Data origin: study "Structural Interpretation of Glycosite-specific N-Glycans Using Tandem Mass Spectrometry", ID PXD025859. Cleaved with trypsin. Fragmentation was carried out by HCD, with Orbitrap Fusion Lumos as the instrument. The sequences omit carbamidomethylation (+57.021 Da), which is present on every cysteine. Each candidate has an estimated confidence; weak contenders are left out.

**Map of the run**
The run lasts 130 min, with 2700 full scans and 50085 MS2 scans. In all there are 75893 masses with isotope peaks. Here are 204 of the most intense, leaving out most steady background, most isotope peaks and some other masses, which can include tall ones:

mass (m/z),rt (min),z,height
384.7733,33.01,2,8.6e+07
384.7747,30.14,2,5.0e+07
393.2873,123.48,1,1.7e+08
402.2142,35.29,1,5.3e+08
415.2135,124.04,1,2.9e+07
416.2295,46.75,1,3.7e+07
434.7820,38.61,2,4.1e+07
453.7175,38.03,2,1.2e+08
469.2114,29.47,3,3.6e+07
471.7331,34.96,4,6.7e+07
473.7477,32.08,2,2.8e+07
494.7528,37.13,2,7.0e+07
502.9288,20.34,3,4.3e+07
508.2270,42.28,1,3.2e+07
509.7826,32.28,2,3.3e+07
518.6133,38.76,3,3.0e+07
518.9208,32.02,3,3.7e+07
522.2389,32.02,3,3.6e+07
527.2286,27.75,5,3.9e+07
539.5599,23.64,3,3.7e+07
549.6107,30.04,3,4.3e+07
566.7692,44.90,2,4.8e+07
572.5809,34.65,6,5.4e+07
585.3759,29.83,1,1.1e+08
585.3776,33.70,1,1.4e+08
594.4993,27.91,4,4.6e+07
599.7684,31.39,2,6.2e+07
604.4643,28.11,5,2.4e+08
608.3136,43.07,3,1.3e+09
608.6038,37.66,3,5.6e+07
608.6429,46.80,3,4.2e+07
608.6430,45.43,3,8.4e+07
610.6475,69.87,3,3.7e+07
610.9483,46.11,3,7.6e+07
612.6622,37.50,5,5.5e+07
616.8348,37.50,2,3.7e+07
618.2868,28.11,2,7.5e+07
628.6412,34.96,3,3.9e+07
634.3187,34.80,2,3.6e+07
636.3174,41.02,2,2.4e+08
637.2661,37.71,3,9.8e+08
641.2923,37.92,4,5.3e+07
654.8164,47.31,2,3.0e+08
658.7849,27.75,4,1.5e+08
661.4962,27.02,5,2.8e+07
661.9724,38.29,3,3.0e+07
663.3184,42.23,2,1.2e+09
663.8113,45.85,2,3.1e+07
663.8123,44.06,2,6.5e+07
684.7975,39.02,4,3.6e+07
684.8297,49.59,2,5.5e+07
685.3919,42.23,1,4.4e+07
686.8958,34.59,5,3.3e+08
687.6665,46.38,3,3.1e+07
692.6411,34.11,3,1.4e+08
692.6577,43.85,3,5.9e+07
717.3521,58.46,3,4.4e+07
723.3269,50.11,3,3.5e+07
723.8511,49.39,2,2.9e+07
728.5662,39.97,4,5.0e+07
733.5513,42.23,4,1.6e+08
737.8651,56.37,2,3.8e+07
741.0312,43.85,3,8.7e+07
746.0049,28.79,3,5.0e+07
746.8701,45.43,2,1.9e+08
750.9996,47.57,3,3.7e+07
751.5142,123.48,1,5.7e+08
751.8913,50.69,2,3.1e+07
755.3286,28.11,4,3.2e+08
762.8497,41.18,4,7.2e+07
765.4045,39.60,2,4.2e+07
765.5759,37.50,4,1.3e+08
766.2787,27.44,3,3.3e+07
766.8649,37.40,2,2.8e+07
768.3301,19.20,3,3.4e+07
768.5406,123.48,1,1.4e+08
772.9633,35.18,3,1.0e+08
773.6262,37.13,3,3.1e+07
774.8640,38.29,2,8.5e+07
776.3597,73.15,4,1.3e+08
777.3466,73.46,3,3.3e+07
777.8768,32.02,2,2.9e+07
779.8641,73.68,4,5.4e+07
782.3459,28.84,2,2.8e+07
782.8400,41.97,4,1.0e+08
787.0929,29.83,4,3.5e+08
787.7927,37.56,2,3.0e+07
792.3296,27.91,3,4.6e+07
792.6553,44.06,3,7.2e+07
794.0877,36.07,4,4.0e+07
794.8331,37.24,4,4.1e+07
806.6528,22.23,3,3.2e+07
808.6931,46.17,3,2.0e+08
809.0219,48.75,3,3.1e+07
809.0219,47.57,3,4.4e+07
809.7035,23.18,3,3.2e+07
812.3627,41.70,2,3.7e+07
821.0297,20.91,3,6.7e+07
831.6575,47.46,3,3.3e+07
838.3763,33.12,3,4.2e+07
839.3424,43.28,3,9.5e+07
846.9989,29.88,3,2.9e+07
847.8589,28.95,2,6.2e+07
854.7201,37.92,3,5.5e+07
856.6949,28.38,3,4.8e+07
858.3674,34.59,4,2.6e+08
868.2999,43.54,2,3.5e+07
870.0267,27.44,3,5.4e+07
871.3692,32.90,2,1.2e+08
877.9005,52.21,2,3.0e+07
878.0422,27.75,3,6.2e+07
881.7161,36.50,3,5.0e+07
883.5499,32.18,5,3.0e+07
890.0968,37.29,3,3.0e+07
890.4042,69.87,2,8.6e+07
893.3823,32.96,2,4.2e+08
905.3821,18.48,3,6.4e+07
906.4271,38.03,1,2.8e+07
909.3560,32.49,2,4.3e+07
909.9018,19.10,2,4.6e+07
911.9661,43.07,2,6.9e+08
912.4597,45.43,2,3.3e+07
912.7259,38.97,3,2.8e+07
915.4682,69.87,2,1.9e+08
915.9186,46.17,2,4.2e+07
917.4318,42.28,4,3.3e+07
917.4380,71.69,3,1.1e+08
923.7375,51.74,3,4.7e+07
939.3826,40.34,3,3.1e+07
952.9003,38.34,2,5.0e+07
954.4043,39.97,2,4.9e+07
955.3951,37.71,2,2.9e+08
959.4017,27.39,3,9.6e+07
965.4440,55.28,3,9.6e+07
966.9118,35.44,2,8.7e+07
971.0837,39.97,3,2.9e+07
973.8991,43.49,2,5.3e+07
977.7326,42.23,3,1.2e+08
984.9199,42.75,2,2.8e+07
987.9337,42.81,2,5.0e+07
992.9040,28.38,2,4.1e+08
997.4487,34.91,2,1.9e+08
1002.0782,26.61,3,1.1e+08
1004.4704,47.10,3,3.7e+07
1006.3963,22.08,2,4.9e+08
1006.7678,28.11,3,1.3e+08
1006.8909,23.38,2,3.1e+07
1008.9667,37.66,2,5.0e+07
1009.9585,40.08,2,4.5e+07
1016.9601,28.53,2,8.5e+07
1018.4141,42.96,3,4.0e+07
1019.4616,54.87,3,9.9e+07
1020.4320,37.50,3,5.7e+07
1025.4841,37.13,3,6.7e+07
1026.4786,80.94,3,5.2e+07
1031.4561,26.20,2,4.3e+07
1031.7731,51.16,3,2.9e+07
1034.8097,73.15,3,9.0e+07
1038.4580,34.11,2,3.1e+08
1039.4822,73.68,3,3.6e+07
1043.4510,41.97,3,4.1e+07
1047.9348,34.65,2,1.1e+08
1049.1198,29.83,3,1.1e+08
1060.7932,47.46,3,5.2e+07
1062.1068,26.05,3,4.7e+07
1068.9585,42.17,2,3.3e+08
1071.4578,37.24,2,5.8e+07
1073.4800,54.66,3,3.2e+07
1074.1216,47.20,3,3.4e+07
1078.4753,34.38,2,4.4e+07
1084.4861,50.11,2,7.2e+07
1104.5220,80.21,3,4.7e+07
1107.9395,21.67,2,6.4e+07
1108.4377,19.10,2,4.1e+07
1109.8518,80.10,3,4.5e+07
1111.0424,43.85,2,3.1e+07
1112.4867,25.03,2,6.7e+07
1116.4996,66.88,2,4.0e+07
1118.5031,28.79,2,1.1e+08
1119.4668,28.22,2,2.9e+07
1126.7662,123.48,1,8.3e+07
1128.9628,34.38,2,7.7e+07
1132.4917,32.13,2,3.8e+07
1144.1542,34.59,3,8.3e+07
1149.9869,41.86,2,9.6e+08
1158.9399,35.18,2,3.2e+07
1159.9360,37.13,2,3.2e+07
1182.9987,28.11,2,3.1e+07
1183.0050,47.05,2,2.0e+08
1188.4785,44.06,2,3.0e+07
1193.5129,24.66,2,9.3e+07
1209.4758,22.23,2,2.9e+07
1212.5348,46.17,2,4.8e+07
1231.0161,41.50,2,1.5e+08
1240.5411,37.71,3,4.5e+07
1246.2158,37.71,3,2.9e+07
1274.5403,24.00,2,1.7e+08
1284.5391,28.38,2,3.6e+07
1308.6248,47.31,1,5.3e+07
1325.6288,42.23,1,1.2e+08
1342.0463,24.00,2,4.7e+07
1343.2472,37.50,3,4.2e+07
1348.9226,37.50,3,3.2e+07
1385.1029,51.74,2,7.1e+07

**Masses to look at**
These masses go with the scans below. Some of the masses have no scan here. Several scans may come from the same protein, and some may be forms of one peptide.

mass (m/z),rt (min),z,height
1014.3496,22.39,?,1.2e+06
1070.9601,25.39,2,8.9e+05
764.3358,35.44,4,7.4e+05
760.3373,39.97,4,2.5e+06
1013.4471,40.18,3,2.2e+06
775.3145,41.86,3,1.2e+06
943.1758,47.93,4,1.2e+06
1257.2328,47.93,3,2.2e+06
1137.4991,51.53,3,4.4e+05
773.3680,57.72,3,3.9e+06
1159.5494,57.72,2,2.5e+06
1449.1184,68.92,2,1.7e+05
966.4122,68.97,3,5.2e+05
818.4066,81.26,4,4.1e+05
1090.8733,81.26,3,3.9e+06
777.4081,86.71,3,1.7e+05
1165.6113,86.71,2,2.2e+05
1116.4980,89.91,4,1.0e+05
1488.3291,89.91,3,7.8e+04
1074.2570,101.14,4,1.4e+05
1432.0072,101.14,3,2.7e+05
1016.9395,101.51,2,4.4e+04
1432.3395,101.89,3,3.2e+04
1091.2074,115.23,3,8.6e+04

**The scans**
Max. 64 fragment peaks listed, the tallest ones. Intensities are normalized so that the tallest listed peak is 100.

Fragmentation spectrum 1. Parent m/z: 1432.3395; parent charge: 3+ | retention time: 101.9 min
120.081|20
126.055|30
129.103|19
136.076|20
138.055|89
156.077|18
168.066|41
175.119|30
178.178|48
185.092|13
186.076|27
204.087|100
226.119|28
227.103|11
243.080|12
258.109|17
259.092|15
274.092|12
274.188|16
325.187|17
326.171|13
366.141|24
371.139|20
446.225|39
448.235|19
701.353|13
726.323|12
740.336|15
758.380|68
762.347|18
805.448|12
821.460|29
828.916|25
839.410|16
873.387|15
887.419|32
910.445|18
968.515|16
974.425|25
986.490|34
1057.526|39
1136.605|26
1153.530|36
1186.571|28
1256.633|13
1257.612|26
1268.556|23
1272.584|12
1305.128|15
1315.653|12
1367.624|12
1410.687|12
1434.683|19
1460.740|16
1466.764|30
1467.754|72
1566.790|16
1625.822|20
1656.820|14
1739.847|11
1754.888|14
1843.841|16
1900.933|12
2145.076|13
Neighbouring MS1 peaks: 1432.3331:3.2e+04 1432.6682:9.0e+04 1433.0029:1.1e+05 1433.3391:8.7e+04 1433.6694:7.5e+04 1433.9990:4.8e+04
Peak annotations: 175.119 = y1; 274.188 = y2; 701.353 = y6; 758.380 = y7; 887.419 = y8; 986.490 = y9; 1057.526 = y10; 1186.571 = y11; 1257.612 = y12; 1467.754 = y14; 1625.822 = y16; 1900.933 = y18; 243.080 = b2-H2O; 371.139 = b3-H2O; 120.081 = imm. F; 136.076 = imm. Y
Rank 1: EMQENDASMQNVVFDYLHATAFQGTPLAQ(deam)AVEGPSENVR
ID confidence: high, 90%
Source protein: Cytochrome b-c1 complex subunit 1, mitochondrial (Uqcrc1, Q9CZ13)

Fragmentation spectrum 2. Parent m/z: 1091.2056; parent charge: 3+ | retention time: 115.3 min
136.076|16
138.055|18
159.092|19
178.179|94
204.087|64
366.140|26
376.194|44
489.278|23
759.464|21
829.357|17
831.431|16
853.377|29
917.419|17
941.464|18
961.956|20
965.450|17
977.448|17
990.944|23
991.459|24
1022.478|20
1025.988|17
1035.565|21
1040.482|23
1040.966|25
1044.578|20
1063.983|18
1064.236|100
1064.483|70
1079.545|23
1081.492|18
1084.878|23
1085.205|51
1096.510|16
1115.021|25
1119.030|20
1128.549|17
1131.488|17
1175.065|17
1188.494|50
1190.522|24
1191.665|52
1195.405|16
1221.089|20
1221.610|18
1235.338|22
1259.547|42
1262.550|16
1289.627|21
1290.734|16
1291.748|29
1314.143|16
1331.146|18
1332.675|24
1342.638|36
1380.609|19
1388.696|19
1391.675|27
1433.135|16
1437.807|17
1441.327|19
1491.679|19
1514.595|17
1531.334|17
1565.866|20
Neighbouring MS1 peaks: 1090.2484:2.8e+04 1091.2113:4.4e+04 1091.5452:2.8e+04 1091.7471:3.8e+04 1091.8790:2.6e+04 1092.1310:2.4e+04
Peak annotations: 376.194 = y3; 489.278 = y4; 831.431 = y7; 1289.627 = y11; 961.956 = y18 2+; 1025.988 = y19 2+; 1119.030 = y20 2+; 1035.565 = b9; 941.464 = b17 2+; 1221.089 = b22 2+; 1342.638 = b24 2+; 1314.143 = y24-H2O 2+; 1332.675 = b11-NH3; 1040.482 = b19-NH3 2+; 1085.205 = precursor-H2O 3+; 159.092 = imm. W
Rank 1: LNDHFPLVVWQTGSGTQ(deam)TNMNVNEVISNR
ID confidence: very low, 30%
Next best: LNDHFPLVVWQ(deam)TGSGTQTNMNVNEVISNR (very low, 15%); EVYSHVTCATDTNNIQFVFDAVTDVIIAK as its M+1 isotope (very low, 10%); LNDHFPLVVWQTGSGTQTN(deam)MNVNEVISNR (very low, 5%); something else (low, 40%)
Source protein: Fumarate hydratase, mitochondrial (Fh, P97807), if the peptide is right

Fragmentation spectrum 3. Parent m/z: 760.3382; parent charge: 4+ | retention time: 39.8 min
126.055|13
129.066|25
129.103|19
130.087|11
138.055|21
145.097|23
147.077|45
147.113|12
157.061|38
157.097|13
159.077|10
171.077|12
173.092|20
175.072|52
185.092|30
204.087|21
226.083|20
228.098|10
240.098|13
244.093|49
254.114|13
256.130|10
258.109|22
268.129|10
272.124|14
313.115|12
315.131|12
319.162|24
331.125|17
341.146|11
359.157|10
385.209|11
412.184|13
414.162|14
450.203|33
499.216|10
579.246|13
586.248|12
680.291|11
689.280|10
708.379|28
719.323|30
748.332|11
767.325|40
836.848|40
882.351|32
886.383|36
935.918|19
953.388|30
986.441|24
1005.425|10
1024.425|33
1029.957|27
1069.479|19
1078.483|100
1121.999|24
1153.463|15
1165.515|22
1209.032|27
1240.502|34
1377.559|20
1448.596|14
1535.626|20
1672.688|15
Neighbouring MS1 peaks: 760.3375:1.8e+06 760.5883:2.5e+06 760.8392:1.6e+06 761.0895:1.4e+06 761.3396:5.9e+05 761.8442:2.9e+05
Peak annotations: 147.113 = y1; 319.162 = y3; 450.203 = y4; 579.246 = y5; 680.291 = y6; 767.325 = y7; 882.351 = y8; 953.388 = y9; 1024.425 = y10; 1153.463 = y11; 1240.502 = y12; 1377.559 = y13; 689.280 = y13 2+; 1448.596 = y14; 1535.626 = y15; 1672.688 = y16; 836.848 = y16 2+; 886.383 = y17 2+; 935.918 = y18 2+; 986.441 = y19 2+; 1029.957 = y20 2+; 1078.483 = y21 2+; 719.323 = y21 3+; 1121.999 = y22 2+; 748.332 = y22 3+; 1165.515 = y23 2+; 1209.032 = y24 2+; 175.072 = b2; 129.103 = y1-H2O; 130.087 = y1-NH3; 1069.479 = y21-H2O 2+; 157.061 = b2-H2O; 244.093 = b3-H2O; 331.125 = b4-H2O; 147.077 = a2; 145.097 = int. TA-CO; 157.097 = int. SP-CO; 159.077 = int. AS; 173.092 = int. TA; 185.092 = int. SP; 254.114 = int. SSP-H2O; 258.109 = int. AAD; 272.124 = int. SSP; 359.157 = int. SSSP; 385.209 = int. PSTV
Rank 1: SSSSTTASSSPSTVVHSAHSEAADSTEMGDK
ID confidence: very high, 99%
Source protein: MAP kinase-activating death domain protein (Madd, A2AGQ4)

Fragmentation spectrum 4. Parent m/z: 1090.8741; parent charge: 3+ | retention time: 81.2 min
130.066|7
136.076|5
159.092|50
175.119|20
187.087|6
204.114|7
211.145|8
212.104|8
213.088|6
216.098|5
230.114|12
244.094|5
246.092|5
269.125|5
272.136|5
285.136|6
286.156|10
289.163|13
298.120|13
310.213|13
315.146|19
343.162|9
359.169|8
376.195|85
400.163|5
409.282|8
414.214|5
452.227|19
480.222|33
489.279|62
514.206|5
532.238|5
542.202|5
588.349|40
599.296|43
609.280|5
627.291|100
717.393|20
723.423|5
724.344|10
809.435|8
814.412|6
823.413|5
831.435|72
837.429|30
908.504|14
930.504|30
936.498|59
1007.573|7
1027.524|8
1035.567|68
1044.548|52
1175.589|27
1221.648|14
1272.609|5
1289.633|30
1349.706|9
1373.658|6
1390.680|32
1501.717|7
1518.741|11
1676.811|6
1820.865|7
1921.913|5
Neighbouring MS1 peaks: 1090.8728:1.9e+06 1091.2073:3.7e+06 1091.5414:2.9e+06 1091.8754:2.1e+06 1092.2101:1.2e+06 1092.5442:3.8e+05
Peak annotations: 175.119 = y1; 289.163 = y2; 376.195 = y3; 489.279 = y4; 588.349 = y5; 717.393 = y6; 831.435 = y7; 930.504 = y8; 1044.548 = y9; 1175.589 = y10; 1289.633 = y11; 1390.680 = y12; 1518.741 = y13; 1676.811 = y15; 1820.865 = y17; 1921.913 = y18; 343.162 = b3; 480.222 = b4; 627.291 = b5; 724.344 = b6; 837.429 = b7; 936.498 = b8; 1035.567 = b9; 1221.648 = b10; 1349.706 = b11; 272.136 = y2-NH3; 359.169 = y3-NH3; 814.412 = y7-NH3; 1027.524 = y9-NH3; 1272.609 = y11-NH3; 1373.658 = y12-NH3; 1501.717 = y13-NH3; 609.280 = b5-H2O; 452.227 = a4; 599.296 = a5; 809.435 = a7; 908.504 = a8; 1007.573 = a9; 211.145 = int. PL; 212.104 = int. QT-H2O; 216.098 = int. TN; 230.114 = int. QT; 244.094 = int. NE; 246.092 = int. NM; 285.136 = int. HF; 286.156 = int. VW; 310.213 = int. PLV; 315.146 = int. WQ; 400.163 = int. DHF; 409.282 = int. PLVV; 414.214 = int. VWQ; 514.206 = int. NDHF; 723.423 = int. PLVVWQ; 159.092 = imm. W
Rank 1: LNDHFPLVVWQTGSGTQTNMNVNEVISNR
ID confidence: very high, 99%
Source protein: Fumarate hydratase, mitochondrial (Fh, P97807)

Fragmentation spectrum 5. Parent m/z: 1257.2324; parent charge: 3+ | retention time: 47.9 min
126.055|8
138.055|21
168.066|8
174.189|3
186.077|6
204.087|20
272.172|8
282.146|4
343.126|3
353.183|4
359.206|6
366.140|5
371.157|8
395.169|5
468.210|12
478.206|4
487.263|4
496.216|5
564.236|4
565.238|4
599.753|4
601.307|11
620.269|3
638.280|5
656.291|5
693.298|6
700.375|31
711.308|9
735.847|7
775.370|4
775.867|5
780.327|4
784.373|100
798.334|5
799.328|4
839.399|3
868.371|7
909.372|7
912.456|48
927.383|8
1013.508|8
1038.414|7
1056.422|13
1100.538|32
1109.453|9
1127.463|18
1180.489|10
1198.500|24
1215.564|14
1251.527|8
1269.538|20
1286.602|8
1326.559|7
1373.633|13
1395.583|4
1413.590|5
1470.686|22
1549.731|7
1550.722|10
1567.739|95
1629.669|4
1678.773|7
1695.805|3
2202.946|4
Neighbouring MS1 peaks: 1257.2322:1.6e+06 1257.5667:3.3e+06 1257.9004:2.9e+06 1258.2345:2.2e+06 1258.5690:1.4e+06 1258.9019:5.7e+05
Peak annotations: 272.172 = y2; 359.206 = y3; 487.263 = y4; 601.307 = y5; 700.375 = y6; 912.456 = y8; 1013.508 = y9; 1100.538 = y10; 1215.564 = y11; 1286.602 = y12; 1373.633 = y13; 1470.686 = y14; 735.847 = y14 2+; 1567.739 = y15; 784.373 = y15 2+; 1695.805 = y16; 395.169 = b4; 496.216 = b5; 711.308 = b8; 798.334 = b9; 927.383 = b10; 1056.422 = b11; 1127.463 = b12; 564.236 = b12 2+; 1198.500 = b13; 599.753 = b13 2+; 1269.538 = b14; 1326.559 = b15; 1413.590 = b16; 1629.669 = b18; 2202.946 = b24; 1549.731 = y15-H2O; 1550.722 = y15-NH3; 775.370 = y15-H2O 2+; 775.867 = y15-NH3 2+; 1678.773 = y16-NH3; 839.399 = y16-H2O 2+; 478.206 = b5-H2O; 565.238 = b6-H2O; 693.298 = b8-H2O; 780.327 = b9-H2O; 909.372 = b10-H2O; 1038.414 = b11-H2O; 1109.453 = b12-H2O; 1180.489 = b13-H2O; 1395.583 = b16-H2O; 282.146 = int. PPS; 353.183 = int. PPSA; 371.157 = int. PSAD; 468.210 = int. PPSAD
Rank 1: EGAHTSGASEEAAAGSSESGSTLQPPSADSTPDVNQSPR
ID confidence: very high, 99%
Source protein: MAP kinase-activating death domain protein (Madd, A2AGQ4)

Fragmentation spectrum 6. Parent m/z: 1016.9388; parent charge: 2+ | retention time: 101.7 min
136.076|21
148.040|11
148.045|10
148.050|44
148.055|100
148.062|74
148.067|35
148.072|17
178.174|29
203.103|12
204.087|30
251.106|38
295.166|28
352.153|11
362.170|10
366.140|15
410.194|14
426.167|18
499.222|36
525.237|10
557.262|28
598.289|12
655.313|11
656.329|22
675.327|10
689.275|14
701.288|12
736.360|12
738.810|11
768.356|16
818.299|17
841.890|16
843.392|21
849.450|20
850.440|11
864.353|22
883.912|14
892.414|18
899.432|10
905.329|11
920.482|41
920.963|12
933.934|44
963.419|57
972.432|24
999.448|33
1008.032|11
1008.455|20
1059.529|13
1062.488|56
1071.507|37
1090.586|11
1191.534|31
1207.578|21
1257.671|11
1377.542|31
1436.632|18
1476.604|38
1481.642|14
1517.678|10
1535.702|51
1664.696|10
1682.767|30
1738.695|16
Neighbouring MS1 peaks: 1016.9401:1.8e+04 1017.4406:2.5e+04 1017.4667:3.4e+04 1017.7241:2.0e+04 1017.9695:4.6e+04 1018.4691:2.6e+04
Peak annotations: 295.166 = y2; 410.194 = y3; 557.262 = y4; 656.329 = y5; 818.299 = b7; 905.329 = b8; 1377.542 = b12; 1476.604 = b13; 1738.695 = b15; 136.076 = imm. Y
Rank 1: EMQENDASMQNVVFDYL
ID confidence: high, 90%
Source protein: Cytochrome b-c1 complex subunit 1, mitochondrial (Uqcrc1, Q9CZ13)

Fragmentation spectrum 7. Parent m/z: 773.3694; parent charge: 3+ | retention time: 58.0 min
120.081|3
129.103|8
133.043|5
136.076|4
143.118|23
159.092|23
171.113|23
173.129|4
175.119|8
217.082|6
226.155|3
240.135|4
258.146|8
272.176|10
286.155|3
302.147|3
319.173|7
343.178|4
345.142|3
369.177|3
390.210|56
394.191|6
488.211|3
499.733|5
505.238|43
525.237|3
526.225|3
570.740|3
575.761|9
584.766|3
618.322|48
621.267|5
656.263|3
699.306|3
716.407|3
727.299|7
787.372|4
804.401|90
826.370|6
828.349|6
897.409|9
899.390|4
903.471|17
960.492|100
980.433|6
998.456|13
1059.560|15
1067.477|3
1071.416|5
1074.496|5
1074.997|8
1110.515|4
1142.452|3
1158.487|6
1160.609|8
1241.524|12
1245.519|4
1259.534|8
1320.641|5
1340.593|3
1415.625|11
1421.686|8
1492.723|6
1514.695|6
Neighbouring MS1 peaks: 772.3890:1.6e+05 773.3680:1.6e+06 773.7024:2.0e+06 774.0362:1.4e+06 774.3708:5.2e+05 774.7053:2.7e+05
Peak annotations: 175.119 = y1; 319.173 = y3; 390.210 = y4; 505.238 = y5; 618.322 = y6; 804.401 = y7; 903.471 = y8; 960.492 = y9; 1059.560 = y10; 1160.609 = y11; 1320.641 = y12; 1421.686 = y13; 1492.723 = y14; 1074.496 = y20 2+; 171.113 = b2; 258.146 = b3; 826.370 = b8; 897.409 = b9; 998.456 = b10; 499.733 = b10 2+; 1158.487 = b11; 1259.534 = b12; 1415.625 = b14; 1514.695 = b15; 302.147 = y3-NH3; 488.211 = y5-NH3; 787.372 = y7-NH3; 394.191 = y7-NH3 2+; 240.135 = b3-H2O; 369.177 = b4-H2O; 570.740 = b11-H2O 2+; 1241.524 = b12-H2O; 621.267 = b12-H2O 2+; 1340.593 = b13-H2O; 699.306 = b14-H2O 2+; 143.118 = a2; 217.082 = int. SE; 286.155 = int. VW; 343.178 = int. GVW; 345.142 = int. SEQ; 133.043 = imm. C(cam); 159.092 = imm. W; 1074.997 = y20 2+ M+1
Rank 1: VASEQSSHATCTVGVWIDAGSR
ID confidence: very high, 99%
Source protein: Cytochrome b-c1 complex subunit 1, mitochondrial (Uqcrc1, Q9CZ13)

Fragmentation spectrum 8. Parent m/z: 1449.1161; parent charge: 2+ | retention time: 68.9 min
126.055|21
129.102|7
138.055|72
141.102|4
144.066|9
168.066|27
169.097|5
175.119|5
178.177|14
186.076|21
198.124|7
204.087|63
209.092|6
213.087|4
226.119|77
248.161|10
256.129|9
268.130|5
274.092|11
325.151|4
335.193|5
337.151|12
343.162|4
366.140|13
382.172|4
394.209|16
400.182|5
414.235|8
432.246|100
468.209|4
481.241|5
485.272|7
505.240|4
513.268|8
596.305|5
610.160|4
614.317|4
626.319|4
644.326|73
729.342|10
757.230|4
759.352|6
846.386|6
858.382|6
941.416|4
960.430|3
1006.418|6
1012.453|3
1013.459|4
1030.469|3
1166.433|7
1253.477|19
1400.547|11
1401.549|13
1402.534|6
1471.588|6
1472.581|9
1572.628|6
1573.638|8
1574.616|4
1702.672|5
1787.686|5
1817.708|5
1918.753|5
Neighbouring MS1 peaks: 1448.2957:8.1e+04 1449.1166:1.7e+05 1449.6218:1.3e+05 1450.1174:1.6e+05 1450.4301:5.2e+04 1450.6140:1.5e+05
Peak annotations: 248.161 = y2; 335.193 = y3; 432.246 = y4; 644.326 = y6; 759.352 = y7; 846.386 = y8; 1006.418 = y9; 1253.477 = y11; 1400.547 = y12; 1471.588 = y13; 1572.628 = y14; 468.209 = b4; 129.102 = y1-H2O; 414.235 = y4-H2O; 626.319 = y6-H2O; 256.129 = int. PAS; 343.162 = int. PASS; 394.209 = int. PQPA; 400.182 = int. PASSG; 481.241 = int. PQPAS; 513.268 = int. PASSGL; 1401.549 = y12 M+1; 1472.581 = y13 M+1; 1573.638 = y14 M+1
Rank 1: (ac)-AEPQPASSGLTDETAFSCCSDPDPSTK
ID confidence: very high, 99%
Source protein: Lactoylglutathione lyase (Glo1, Q9CPU0)

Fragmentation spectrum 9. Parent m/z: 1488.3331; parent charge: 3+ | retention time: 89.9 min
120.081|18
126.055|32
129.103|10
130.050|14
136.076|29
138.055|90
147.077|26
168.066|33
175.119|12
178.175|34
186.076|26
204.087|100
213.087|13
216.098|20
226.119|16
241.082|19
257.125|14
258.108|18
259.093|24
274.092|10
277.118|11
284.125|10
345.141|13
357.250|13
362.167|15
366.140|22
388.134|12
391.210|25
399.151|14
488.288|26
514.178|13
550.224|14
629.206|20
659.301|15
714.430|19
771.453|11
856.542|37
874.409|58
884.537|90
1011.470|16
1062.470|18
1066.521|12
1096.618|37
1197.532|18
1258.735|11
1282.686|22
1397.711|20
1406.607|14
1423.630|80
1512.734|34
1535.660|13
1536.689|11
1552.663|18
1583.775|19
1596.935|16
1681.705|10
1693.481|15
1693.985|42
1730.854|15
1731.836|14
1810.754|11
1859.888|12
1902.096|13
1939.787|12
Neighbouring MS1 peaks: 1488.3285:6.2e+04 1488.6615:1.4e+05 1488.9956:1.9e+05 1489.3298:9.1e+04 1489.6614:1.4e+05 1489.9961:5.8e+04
Peak annotations: 147.077 = y1; 362.167 = y3; 874.409 = y8; 1011.470 = y9; 1197.532 = y11; 1423.630 = y13; 1552.663 = y14; 1681.705 = y15; 1810.754 = y16; 1939.787 = y17; 391.210 = b3; 714.430 = b6; 771.453 = b7; 884.537 = b8; 1096.618 = b10; 1282.686 = b12; 1397.711 = b13; 1512.734 = b14; 1583.775 = b15; 1730.854 = b16; 1859.888 = b17; 130.050 = y1-NH3; 257.125 = y2-H2O; 258.108 = y2-NH3; 345.141 = y3-NH3; 1406.607 = y13-NH3; 856.542 = a8; 213.087 = int. PD; 216.098 = int. SQ; 226.119 = int. PQ; 241.082 = int. EE-H2O; 259.093 = int. EE; 277.118 = int. FE; 284.125 = int. PDA; 388.134 = int. EEE; 399.151 = int. PDAD; 514.178 = int. PDADD; 550.224 = int. PEADH; 629.206 = int. PDADDD; 120.081 = imm. F; 136.076 = imm. Y
Rank 1: SFRPLLGLPDADDDAFEEYSADVEEEEPEADHPQMGVSQQ
ID confidence: very high, 99%
Source protein: Maturin (Mturn, Q8CGA4)

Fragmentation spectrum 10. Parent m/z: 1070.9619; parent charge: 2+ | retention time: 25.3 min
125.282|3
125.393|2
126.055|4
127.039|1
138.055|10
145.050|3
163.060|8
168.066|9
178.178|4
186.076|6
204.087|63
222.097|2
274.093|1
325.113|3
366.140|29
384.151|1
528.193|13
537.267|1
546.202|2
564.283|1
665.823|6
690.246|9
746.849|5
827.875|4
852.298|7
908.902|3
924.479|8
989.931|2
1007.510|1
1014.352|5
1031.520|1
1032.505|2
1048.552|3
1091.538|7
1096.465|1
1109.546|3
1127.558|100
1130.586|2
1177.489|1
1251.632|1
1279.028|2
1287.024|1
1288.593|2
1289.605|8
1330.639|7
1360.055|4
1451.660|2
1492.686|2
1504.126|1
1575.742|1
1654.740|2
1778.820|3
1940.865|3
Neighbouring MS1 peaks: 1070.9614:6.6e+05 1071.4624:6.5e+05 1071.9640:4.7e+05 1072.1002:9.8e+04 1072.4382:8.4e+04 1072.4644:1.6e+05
Peak annotations: no ion series assigned
Rank 1: none found

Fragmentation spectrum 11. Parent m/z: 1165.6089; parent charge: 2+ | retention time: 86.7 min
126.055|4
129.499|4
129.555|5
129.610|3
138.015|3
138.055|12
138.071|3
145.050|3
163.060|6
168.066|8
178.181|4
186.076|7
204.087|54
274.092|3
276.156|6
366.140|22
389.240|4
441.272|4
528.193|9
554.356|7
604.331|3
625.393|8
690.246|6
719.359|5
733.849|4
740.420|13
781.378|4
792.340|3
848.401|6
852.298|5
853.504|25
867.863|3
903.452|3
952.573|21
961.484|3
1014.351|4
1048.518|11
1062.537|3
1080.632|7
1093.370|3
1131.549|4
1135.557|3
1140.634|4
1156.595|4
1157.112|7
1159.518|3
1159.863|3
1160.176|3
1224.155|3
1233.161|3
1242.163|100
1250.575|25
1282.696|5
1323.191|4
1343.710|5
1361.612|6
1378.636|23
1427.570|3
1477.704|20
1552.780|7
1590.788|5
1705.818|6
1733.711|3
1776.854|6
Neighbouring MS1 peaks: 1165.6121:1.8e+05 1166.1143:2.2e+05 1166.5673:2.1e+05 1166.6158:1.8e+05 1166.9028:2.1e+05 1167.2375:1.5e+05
Peak annotations: 276.156 = y2; 389.240 = y3; 604.331 = y5; 719.359 = y6; 848.401 = y7; 961.484 = y8; 1048.518 = y9; 1135.557 = y10; 1250.575 = y11; 1378.636 = y12; 1477.704 = y13; 1590.788 = y14; 1705.818 = y15; 1776.854 = y16; 441.272 = b4; 554.356 = b5; 625.393 = b6; 740.420 = b7; 853.504 = b8; 952.573 = b9; 1080.632 = b10; 1282.696 = b12; 1361.612 = y12-NH3; 1156.595 = precursor-H2O 2+
Rank 1: VVELLADIVQN(deam)SSLEDSQIEK
ID confidence: very high, 98%
Source protein: Cytochrome b-c1 complex subunit 1, mitochondrial (Uqcrc1, Q9CZ13)

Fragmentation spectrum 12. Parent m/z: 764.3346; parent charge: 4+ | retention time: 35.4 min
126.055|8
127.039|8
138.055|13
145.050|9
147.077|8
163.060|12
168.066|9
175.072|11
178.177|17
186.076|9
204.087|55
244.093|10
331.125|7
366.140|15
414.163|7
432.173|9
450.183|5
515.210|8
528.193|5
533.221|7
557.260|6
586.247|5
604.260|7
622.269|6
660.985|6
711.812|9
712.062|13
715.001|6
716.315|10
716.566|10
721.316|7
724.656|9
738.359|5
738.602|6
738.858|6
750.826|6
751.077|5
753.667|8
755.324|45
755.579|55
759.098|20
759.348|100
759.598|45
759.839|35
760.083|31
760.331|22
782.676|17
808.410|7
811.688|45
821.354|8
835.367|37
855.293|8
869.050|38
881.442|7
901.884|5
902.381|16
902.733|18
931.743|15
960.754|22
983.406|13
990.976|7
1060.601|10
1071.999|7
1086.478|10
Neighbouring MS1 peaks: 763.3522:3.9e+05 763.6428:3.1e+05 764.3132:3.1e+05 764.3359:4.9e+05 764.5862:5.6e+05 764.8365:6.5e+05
Relative to scan 3, the neutral mass is about 15.99 Da heavier. Shared peaks include scan 3's b2. Shifted by that mass, divided by the ion's charge: that scan's y21 2+ to 1086.478, y21 3+ to 724.656, y22 3+ to 753.667.
Peak annotations: 1086.478 = y21 2+; 724.656 = y21 3+; 753.667 = y22 3+; 782.676 = y23 3+; 811.688 = y24 3+; 835.367 = y25 3+; 869.050 = y26 3+; 902.733 = y27 3+; 960.754 = y29 3+; 175.072 = b2; 450.183 = b5; 622.269 = b7; 244.093 = b3-H2O; 331.125 = b4-H2O; 432.173 = b5-H2O; 533.221 = b6-H2O; 604.260 = b7-H2O; 147.077 = a2; 760.083 = precursor-NH3 4+; 760.331 = precursor-NH3 4+ M+1
Rank 1: SSSSTTASSSPSTVVHSAHSEAADSTEM(ox)GDK
ID confidence: high, 90%
Source protein: MAP kinase-activating death domain protein (Madd, A2AGQ4)

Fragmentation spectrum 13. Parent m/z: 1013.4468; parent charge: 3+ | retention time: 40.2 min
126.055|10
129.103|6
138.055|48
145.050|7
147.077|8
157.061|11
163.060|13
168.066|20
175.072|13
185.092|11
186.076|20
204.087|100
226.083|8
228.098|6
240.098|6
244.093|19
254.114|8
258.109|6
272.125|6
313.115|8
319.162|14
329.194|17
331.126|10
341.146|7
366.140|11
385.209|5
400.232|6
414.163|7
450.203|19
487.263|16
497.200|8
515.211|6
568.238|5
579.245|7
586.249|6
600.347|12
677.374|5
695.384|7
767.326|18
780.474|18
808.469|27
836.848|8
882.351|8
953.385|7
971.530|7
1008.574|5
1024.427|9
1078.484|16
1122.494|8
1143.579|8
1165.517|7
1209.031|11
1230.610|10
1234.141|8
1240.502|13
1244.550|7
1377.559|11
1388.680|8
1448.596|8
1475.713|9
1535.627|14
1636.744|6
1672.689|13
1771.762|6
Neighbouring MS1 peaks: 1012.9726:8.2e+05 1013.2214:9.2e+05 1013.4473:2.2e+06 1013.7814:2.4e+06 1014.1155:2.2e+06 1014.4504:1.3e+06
The same neutral mass as scan 3, in a different charge state and at about the same time. Shared peaks include scan 3's y13, y14, y15, y16, y16 2+, y21 2+, y23 2+ and y24 2+.
Peak annotations: 319.162 = y3; 450.203 = y4; 579.245 = y5; 767.326 = y7; 882.351 = y8; 953.385 = y9; 1024.427 = y10; 1240.502 = y12; 1377.559 = y13; 1448.596 = y14; 1535.627 = y15; 1672.689 = y16; 836.848 = y16 2+; 1771.762 = y17; 1078.484 = y21 2+; 1165.517 = y23 2+; 1209.031 = y24 2+; 1244.550 = y25 2+; 175.072 = b2; 129.103 = y1-H2O; 568.238 = y11-H2O 2+; 157.061 = b2-H2O; 244.093 = b3-H2O; 331.126 = b4-H2O; 147.077 = a2; 254.114 = int. SSP-H2O; 258.109 = int. AAD; 272.125 = int. SSP; 385.209 = int. PSTV
Rank 1: SSSSTTASSSPSTVVHSAHSEAADSTEMGDK
ID confidence: very high, 99%
Source protein: MAP kinase-activating death domain protein (Madd, A2AGQ4)

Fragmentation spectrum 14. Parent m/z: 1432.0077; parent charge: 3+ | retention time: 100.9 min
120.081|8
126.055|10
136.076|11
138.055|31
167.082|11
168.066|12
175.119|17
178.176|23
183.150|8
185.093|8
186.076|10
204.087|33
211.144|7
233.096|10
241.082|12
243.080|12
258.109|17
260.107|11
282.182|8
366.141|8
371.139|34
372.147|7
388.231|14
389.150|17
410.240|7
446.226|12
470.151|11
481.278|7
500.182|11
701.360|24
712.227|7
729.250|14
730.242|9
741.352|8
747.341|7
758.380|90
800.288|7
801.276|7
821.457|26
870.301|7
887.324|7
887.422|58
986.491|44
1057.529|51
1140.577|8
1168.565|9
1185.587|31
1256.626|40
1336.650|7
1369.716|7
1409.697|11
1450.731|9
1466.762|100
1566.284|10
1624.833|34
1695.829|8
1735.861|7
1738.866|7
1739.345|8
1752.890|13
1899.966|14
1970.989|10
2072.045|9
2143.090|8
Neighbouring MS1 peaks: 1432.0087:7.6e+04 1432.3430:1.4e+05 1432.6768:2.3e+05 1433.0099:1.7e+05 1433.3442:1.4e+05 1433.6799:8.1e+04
Relative to scan 1, this peptide measures about 1.00 Da lighter. The peaks in common include scan 1's y1, y6, y7, y8, y9 and y10. Shifted by that mass: that scan's y11 to 1185.587, y12 to 1256.626, y14 to 1466.762, y16 to 1624.833, y18 to 1899.966.
Peak annotations: 175.119 = y1; 388.231 = y3; 701.360 = y6; 758.380 = y7; 887.422 = y8; 986.491 = y9; 1057.529 = y10; 1185.587 = y11; 1256.626 = y12; 1369.716 = y13; 1466.762 = y14; 1624.833 = y16; 1752.890 = y17; 1899.966 = y18; 1970.989 = y19; 2072.045 = y20; 2143.090 = y21; 1140.577 = y22 2+; 1409.697 = y26 2+; 1738.866 = y32 2+; 389.150 = b3; 741.352 = y7-NH3; 1168.565 = y11-NH3; 1735.861 = y17-NH3; 243.080 = b2-H2O; 371.139 = b3-H2O; 500.182 = b4-H2O; 729.250 = b6-H2O; 730.242 = b6-NH3; 800.288 = b7-H2O; 801.276 = b7-NH3; 887.324 = b8-H2O; 233.096 = a2; 167.082 = int. PS-H2O; 183.150 = int. PL-CO; 185.093 = int. PS; 211.144 = int. PL; 258.109 = int. QE; 260.107 = int. MQ; 282.182 = int. PLA; 410.240 = int. PLAQ; 481.278 = int. PLAQA; 120.081 = imm. F; 136.076 = imm. Y
Rank 1: EMQENDASMQNVVFDYLHATAFQGTPLAQAVEGPSENVR
ID confidence: very high, 99%
Source protein: Cytochrome b-c1 complex subunit 1, mitochondrial (Uqcrc1, Q9CZ13)

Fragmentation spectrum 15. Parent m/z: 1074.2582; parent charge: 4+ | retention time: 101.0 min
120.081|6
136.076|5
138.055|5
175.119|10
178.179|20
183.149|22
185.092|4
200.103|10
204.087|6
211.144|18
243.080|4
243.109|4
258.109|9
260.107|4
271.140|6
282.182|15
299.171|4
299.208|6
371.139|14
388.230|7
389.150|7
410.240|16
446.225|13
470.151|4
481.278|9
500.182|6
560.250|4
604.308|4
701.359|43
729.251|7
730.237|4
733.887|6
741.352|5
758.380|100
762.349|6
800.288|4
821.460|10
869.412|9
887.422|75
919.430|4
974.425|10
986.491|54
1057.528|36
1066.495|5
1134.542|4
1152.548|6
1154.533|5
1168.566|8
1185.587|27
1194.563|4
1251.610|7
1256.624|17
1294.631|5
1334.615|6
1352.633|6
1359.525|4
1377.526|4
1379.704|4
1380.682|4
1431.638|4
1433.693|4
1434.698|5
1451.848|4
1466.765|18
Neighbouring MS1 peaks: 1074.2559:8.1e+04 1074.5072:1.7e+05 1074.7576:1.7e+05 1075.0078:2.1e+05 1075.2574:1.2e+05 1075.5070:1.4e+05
The same neutral mass as scan 14, at another charge and at about the same time. Shared peaks include that scan's y6, y7, y8, y9, y10, y11, y12 and y14.
Peak annotations: 175.119 = y1; 388.230 = y3; 604.308 = y5; 701.359 = y6; 758.380 = y7; 887.422 = y8; 986.491 = y9; 1057.528 = y10; 1185.587 = y11; 1256.624 = y12; 1466.765 = y14; 733.887 = y14 2+; 389.150 = b3; 741.352 = y7-NH3; 869.412 = y8-H2O; 1168.566 = y11-NH3; 243.080 = b2-H2O; 371.139 = b3-H2O; 500.182 = b4-H2O; 729.251 = b6-H2O; 730.237 = b6-NH3; 800.288 = b7-H2O; 1359.525 = b12-H2O; 183.149 = int. PL-CO; 185.092 = int. PS; 200.103 = int. AQ; 211.144 = int. PL; 243.109 = int. QN; 258.109 = int. QE; 260.107 = int. MQ; 271.140 = int. AQA; 282.182 = int. PLA; 299.171 = int. QAV; 410.240 = int. PLAQ; 481.278 = int. PLAQA; 120.081 = imm. F; 136.076 = imm. Y
Rank 1: EMQENDASMQNVVFDYLHATAFQGTPLAQAVEGPSENVR
ID confidence: high, 90%
Source protein: Cytochrome b-c1 complex subunit 1, mitochondrial (Uqcrc1, Q9CZ13)

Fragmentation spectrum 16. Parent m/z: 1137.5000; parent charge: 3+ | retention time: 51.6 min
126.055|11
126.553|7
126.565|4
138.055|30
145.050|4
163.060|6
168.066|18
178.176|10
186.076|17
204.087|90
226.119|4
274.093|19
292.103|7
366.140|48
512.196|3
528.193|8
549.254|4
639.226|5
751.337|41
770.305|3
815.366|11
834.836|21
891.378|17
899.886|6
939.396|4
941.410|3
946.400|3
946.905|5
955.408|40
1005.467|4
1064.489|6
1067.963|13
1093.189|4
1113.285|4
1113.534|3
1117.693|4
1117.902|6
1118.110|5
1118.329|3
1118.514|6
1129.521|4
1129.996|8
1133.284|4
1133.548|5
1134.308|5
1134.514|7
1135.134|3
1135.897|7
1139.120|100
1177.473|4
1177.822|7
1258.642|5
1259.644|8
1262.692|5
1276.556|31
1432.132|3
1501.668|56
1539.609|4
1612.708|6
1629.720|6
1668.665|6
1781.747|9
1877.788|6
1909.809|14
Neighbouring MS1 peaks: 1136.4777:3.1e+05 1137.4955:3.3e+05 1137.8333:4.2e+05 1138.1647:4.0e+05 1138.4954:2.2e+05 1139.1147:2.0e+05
Peak annotations: 549.254 = y5; 1276.556 = y12; 1501.668 = y14; 751.337 = y14 2+; 1629.720 = y15; 815.366 = y15 2+; 1539.609 = b14; 1668.665 = b15; 834.836 = b15 2+; 1781.747 = b16; 891.378 = b16 2+; 1909.809 = b17; 955.408 = b17 2+; 1067.963 = b19 2+; 1612.708 = y15-NH3; 946.400 = b17-H2O 2+; 528.193 = int. PDGEE; 946.905 = b17-H2O 2+ M+1
Rank 1: LQGEHSQN(deam)GEEEEAEIQPQPDGEESISDAEK
ID confidence: low, 40%
Next best: LQ(deam)GEHSQNGEEEEAEIQPQPDGEESISDAEK (very low, 5%); something else (low, 55%)
Same sequence; the site is what is uncertain.
Source protein: RILP-like protein 1 (Rilpl1, Q9JJC6), if the peptide is right

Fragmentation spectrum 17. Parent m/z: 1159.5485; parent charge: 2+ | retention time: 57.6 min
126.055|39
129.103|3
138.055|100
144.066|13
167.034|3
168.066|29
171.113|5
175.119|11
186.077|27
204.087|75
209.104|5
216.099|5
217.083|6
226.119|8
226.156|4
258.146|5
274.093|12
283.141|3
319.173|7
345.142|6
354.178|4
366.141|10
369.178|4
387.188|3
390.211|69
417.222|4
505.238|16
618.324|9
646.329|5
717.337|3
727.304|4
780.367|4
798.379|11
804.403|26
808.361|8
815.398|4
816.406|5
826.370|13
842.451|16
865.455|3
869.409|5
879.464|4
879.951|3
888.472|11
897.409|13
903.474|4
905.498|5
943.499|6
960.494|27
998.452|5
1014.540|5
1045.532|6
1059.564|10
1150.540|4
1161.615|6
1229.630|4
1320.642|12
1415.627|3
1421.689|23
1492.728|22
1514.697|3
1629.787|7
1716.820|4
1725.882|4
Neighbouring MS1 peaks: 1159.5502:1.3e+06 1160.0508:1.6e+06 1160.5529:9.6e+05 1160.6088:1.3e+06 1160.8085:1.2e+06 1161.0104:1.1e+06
The same neutral mass as scan 7, at another charge and at about the same time. Recurring here: that scan's y6, y7, y8, y9, y10, y12, y13 and y14.
Peak annotations: 175.119 = y1; 319.173 = y3; 390.211 = y4; 505.238 = y5; 618.324 = y6; 804.403 = y7; 903.474 = y8; 960.494 = y9; 1059.564 = y10; 1320.642 = y12; 1421.689 = y13; 1492.728 = y14; 1629.787 = y15; 815.398 = y15 2+; 1716.820 = y16; 171.113 = b2; 258.146 = b3; 387.188 = b4; 826.370 = b8; 897.409 = b9; 998.452 = b10; 1415.627 = b14; 1514.697 = b15; 369.178 = b4-H2O; 808.361 = b8-H2O; 798.379 = a8; 869.409 = a9; 1150.540 = precursor-H2O 2+; 209.104 = int. HA; 216.099 = int. QS; 217.083 = int. SE; 345.142 = int. SEQ
Rank 1: VASEQSSHATCTVGVWIDAGSR
ID confidence: very high, 99%
Source protein: Cytochrome b-c1 complex subunit 1, mitochondrial (Uqcrc1, Q9CZ13)

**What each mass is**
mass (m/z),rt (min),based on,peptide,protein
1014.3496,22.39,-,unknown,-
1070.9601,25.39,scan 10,unknown,-
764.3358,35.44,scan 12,SSSSTTASSSPSTVVHSAHSEAADSTEM(ox)GDK,Madd
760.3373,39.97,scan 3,SSSSTTASSSPSTVVHSAHSEAADSTEMGDK,Madd
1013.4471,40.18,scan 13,SSSSTTASSSPSTVVHSAHSEAADSTEMGDK,Madd
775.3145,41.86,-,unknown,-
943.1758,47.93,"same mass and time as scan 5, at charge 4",EGAHTSGASEEAAAGSSESGSTLQPPSADSTPDVNQSPR,Madd
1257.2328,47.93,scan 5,EGAHTSGASEEAAAGSSESGSTLQPPSADSTPDVNQSPR,Madd
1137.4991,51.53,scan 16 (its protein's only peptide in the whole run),LQGEHSQN(deam)GEEEEAEIQPQPDGEESISDAEK (only a guess),"Rilpl1, if the peptide is right (rests on one peptide)"
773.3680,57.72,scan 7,VASEQSSHATCTVGVWIDAGSR,Uqcrc1
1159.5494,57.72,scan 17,VASEQSSHATCTVGVWIDAGSR,Uqcrc1
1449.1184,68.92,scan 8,(ac)-AEPQPASSGLTDETAFSCCSDPDPSTK,Glo1
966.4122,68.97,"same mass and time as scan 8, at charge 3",(ac)-AEPQPASSGLTDETAFSCCSDPDPSTK,Glo1
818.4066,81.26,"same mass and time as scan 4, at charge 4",LNDHFPLVVWQTGSGTQTNMNVNEVISNR,Fh
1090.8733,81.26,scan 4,LNDHFPLVVWQTGSGTQTNMNVNEVISNR,Fh
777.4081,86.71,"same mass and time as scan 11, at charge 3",VVELLADIVQN(deam)SSLEDSQIEK,Uqcrc1
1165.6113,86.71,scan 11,VVELLADIVQN(deam)SSLEDSQIEK,Uqcrc1
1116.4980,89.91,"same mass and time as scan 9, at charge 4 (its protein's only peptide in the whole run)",SFRPLLGLPDADDDAFEEYSADVEEEEPEADHPQMGVSQQ,Mturn (rests on one peptide)
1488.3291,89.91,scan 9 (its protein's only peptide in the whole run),SFRPLLGLPDADDDAFEEYSADVEEEEPEADHPQMGVSQQ,Mturn (rests on one peptide)
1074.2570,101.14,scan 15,EMQENDASMQNVVFDYLHATAFQGTPLAQAVEGPSENVR,Uqcrc1
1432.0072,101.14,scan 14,EMQENDASMQNVVFDYLHATAFQGTPLAQAVEGPSENVR,Uqcrc1
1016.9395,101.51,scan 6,EMQENDASMQNVVFDYL,Uqcrc1
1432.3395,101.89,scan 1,EMQENDASMQNVVFDYLHATAFQGTPLAQ(deam)AVEGPSENVR,Uqcrc1
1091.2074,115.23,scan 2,LNDHFPLVVWQTGSGTQ(deam)TNMNVNEVISNR (only a guess),"Fh, if the peptide is right"

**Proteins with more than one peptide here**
- Scans 1, 6, 7, 11, 14, 15 and 17: 4 peptides of Cytochrome b-c1 complex subunit 1, mitochondrial (Uqcrc1, Q9CZ13). These scans cover residues 59-80, 143-163 and 171-209 of its 480 residues.
- Scans 3, 5, 12 and 13: 2 peptides of MAP kinase-activating death domain protein (Madd, A2AGQ4). These scans cover residues 119-157 and 699-729 of its 1632 residues.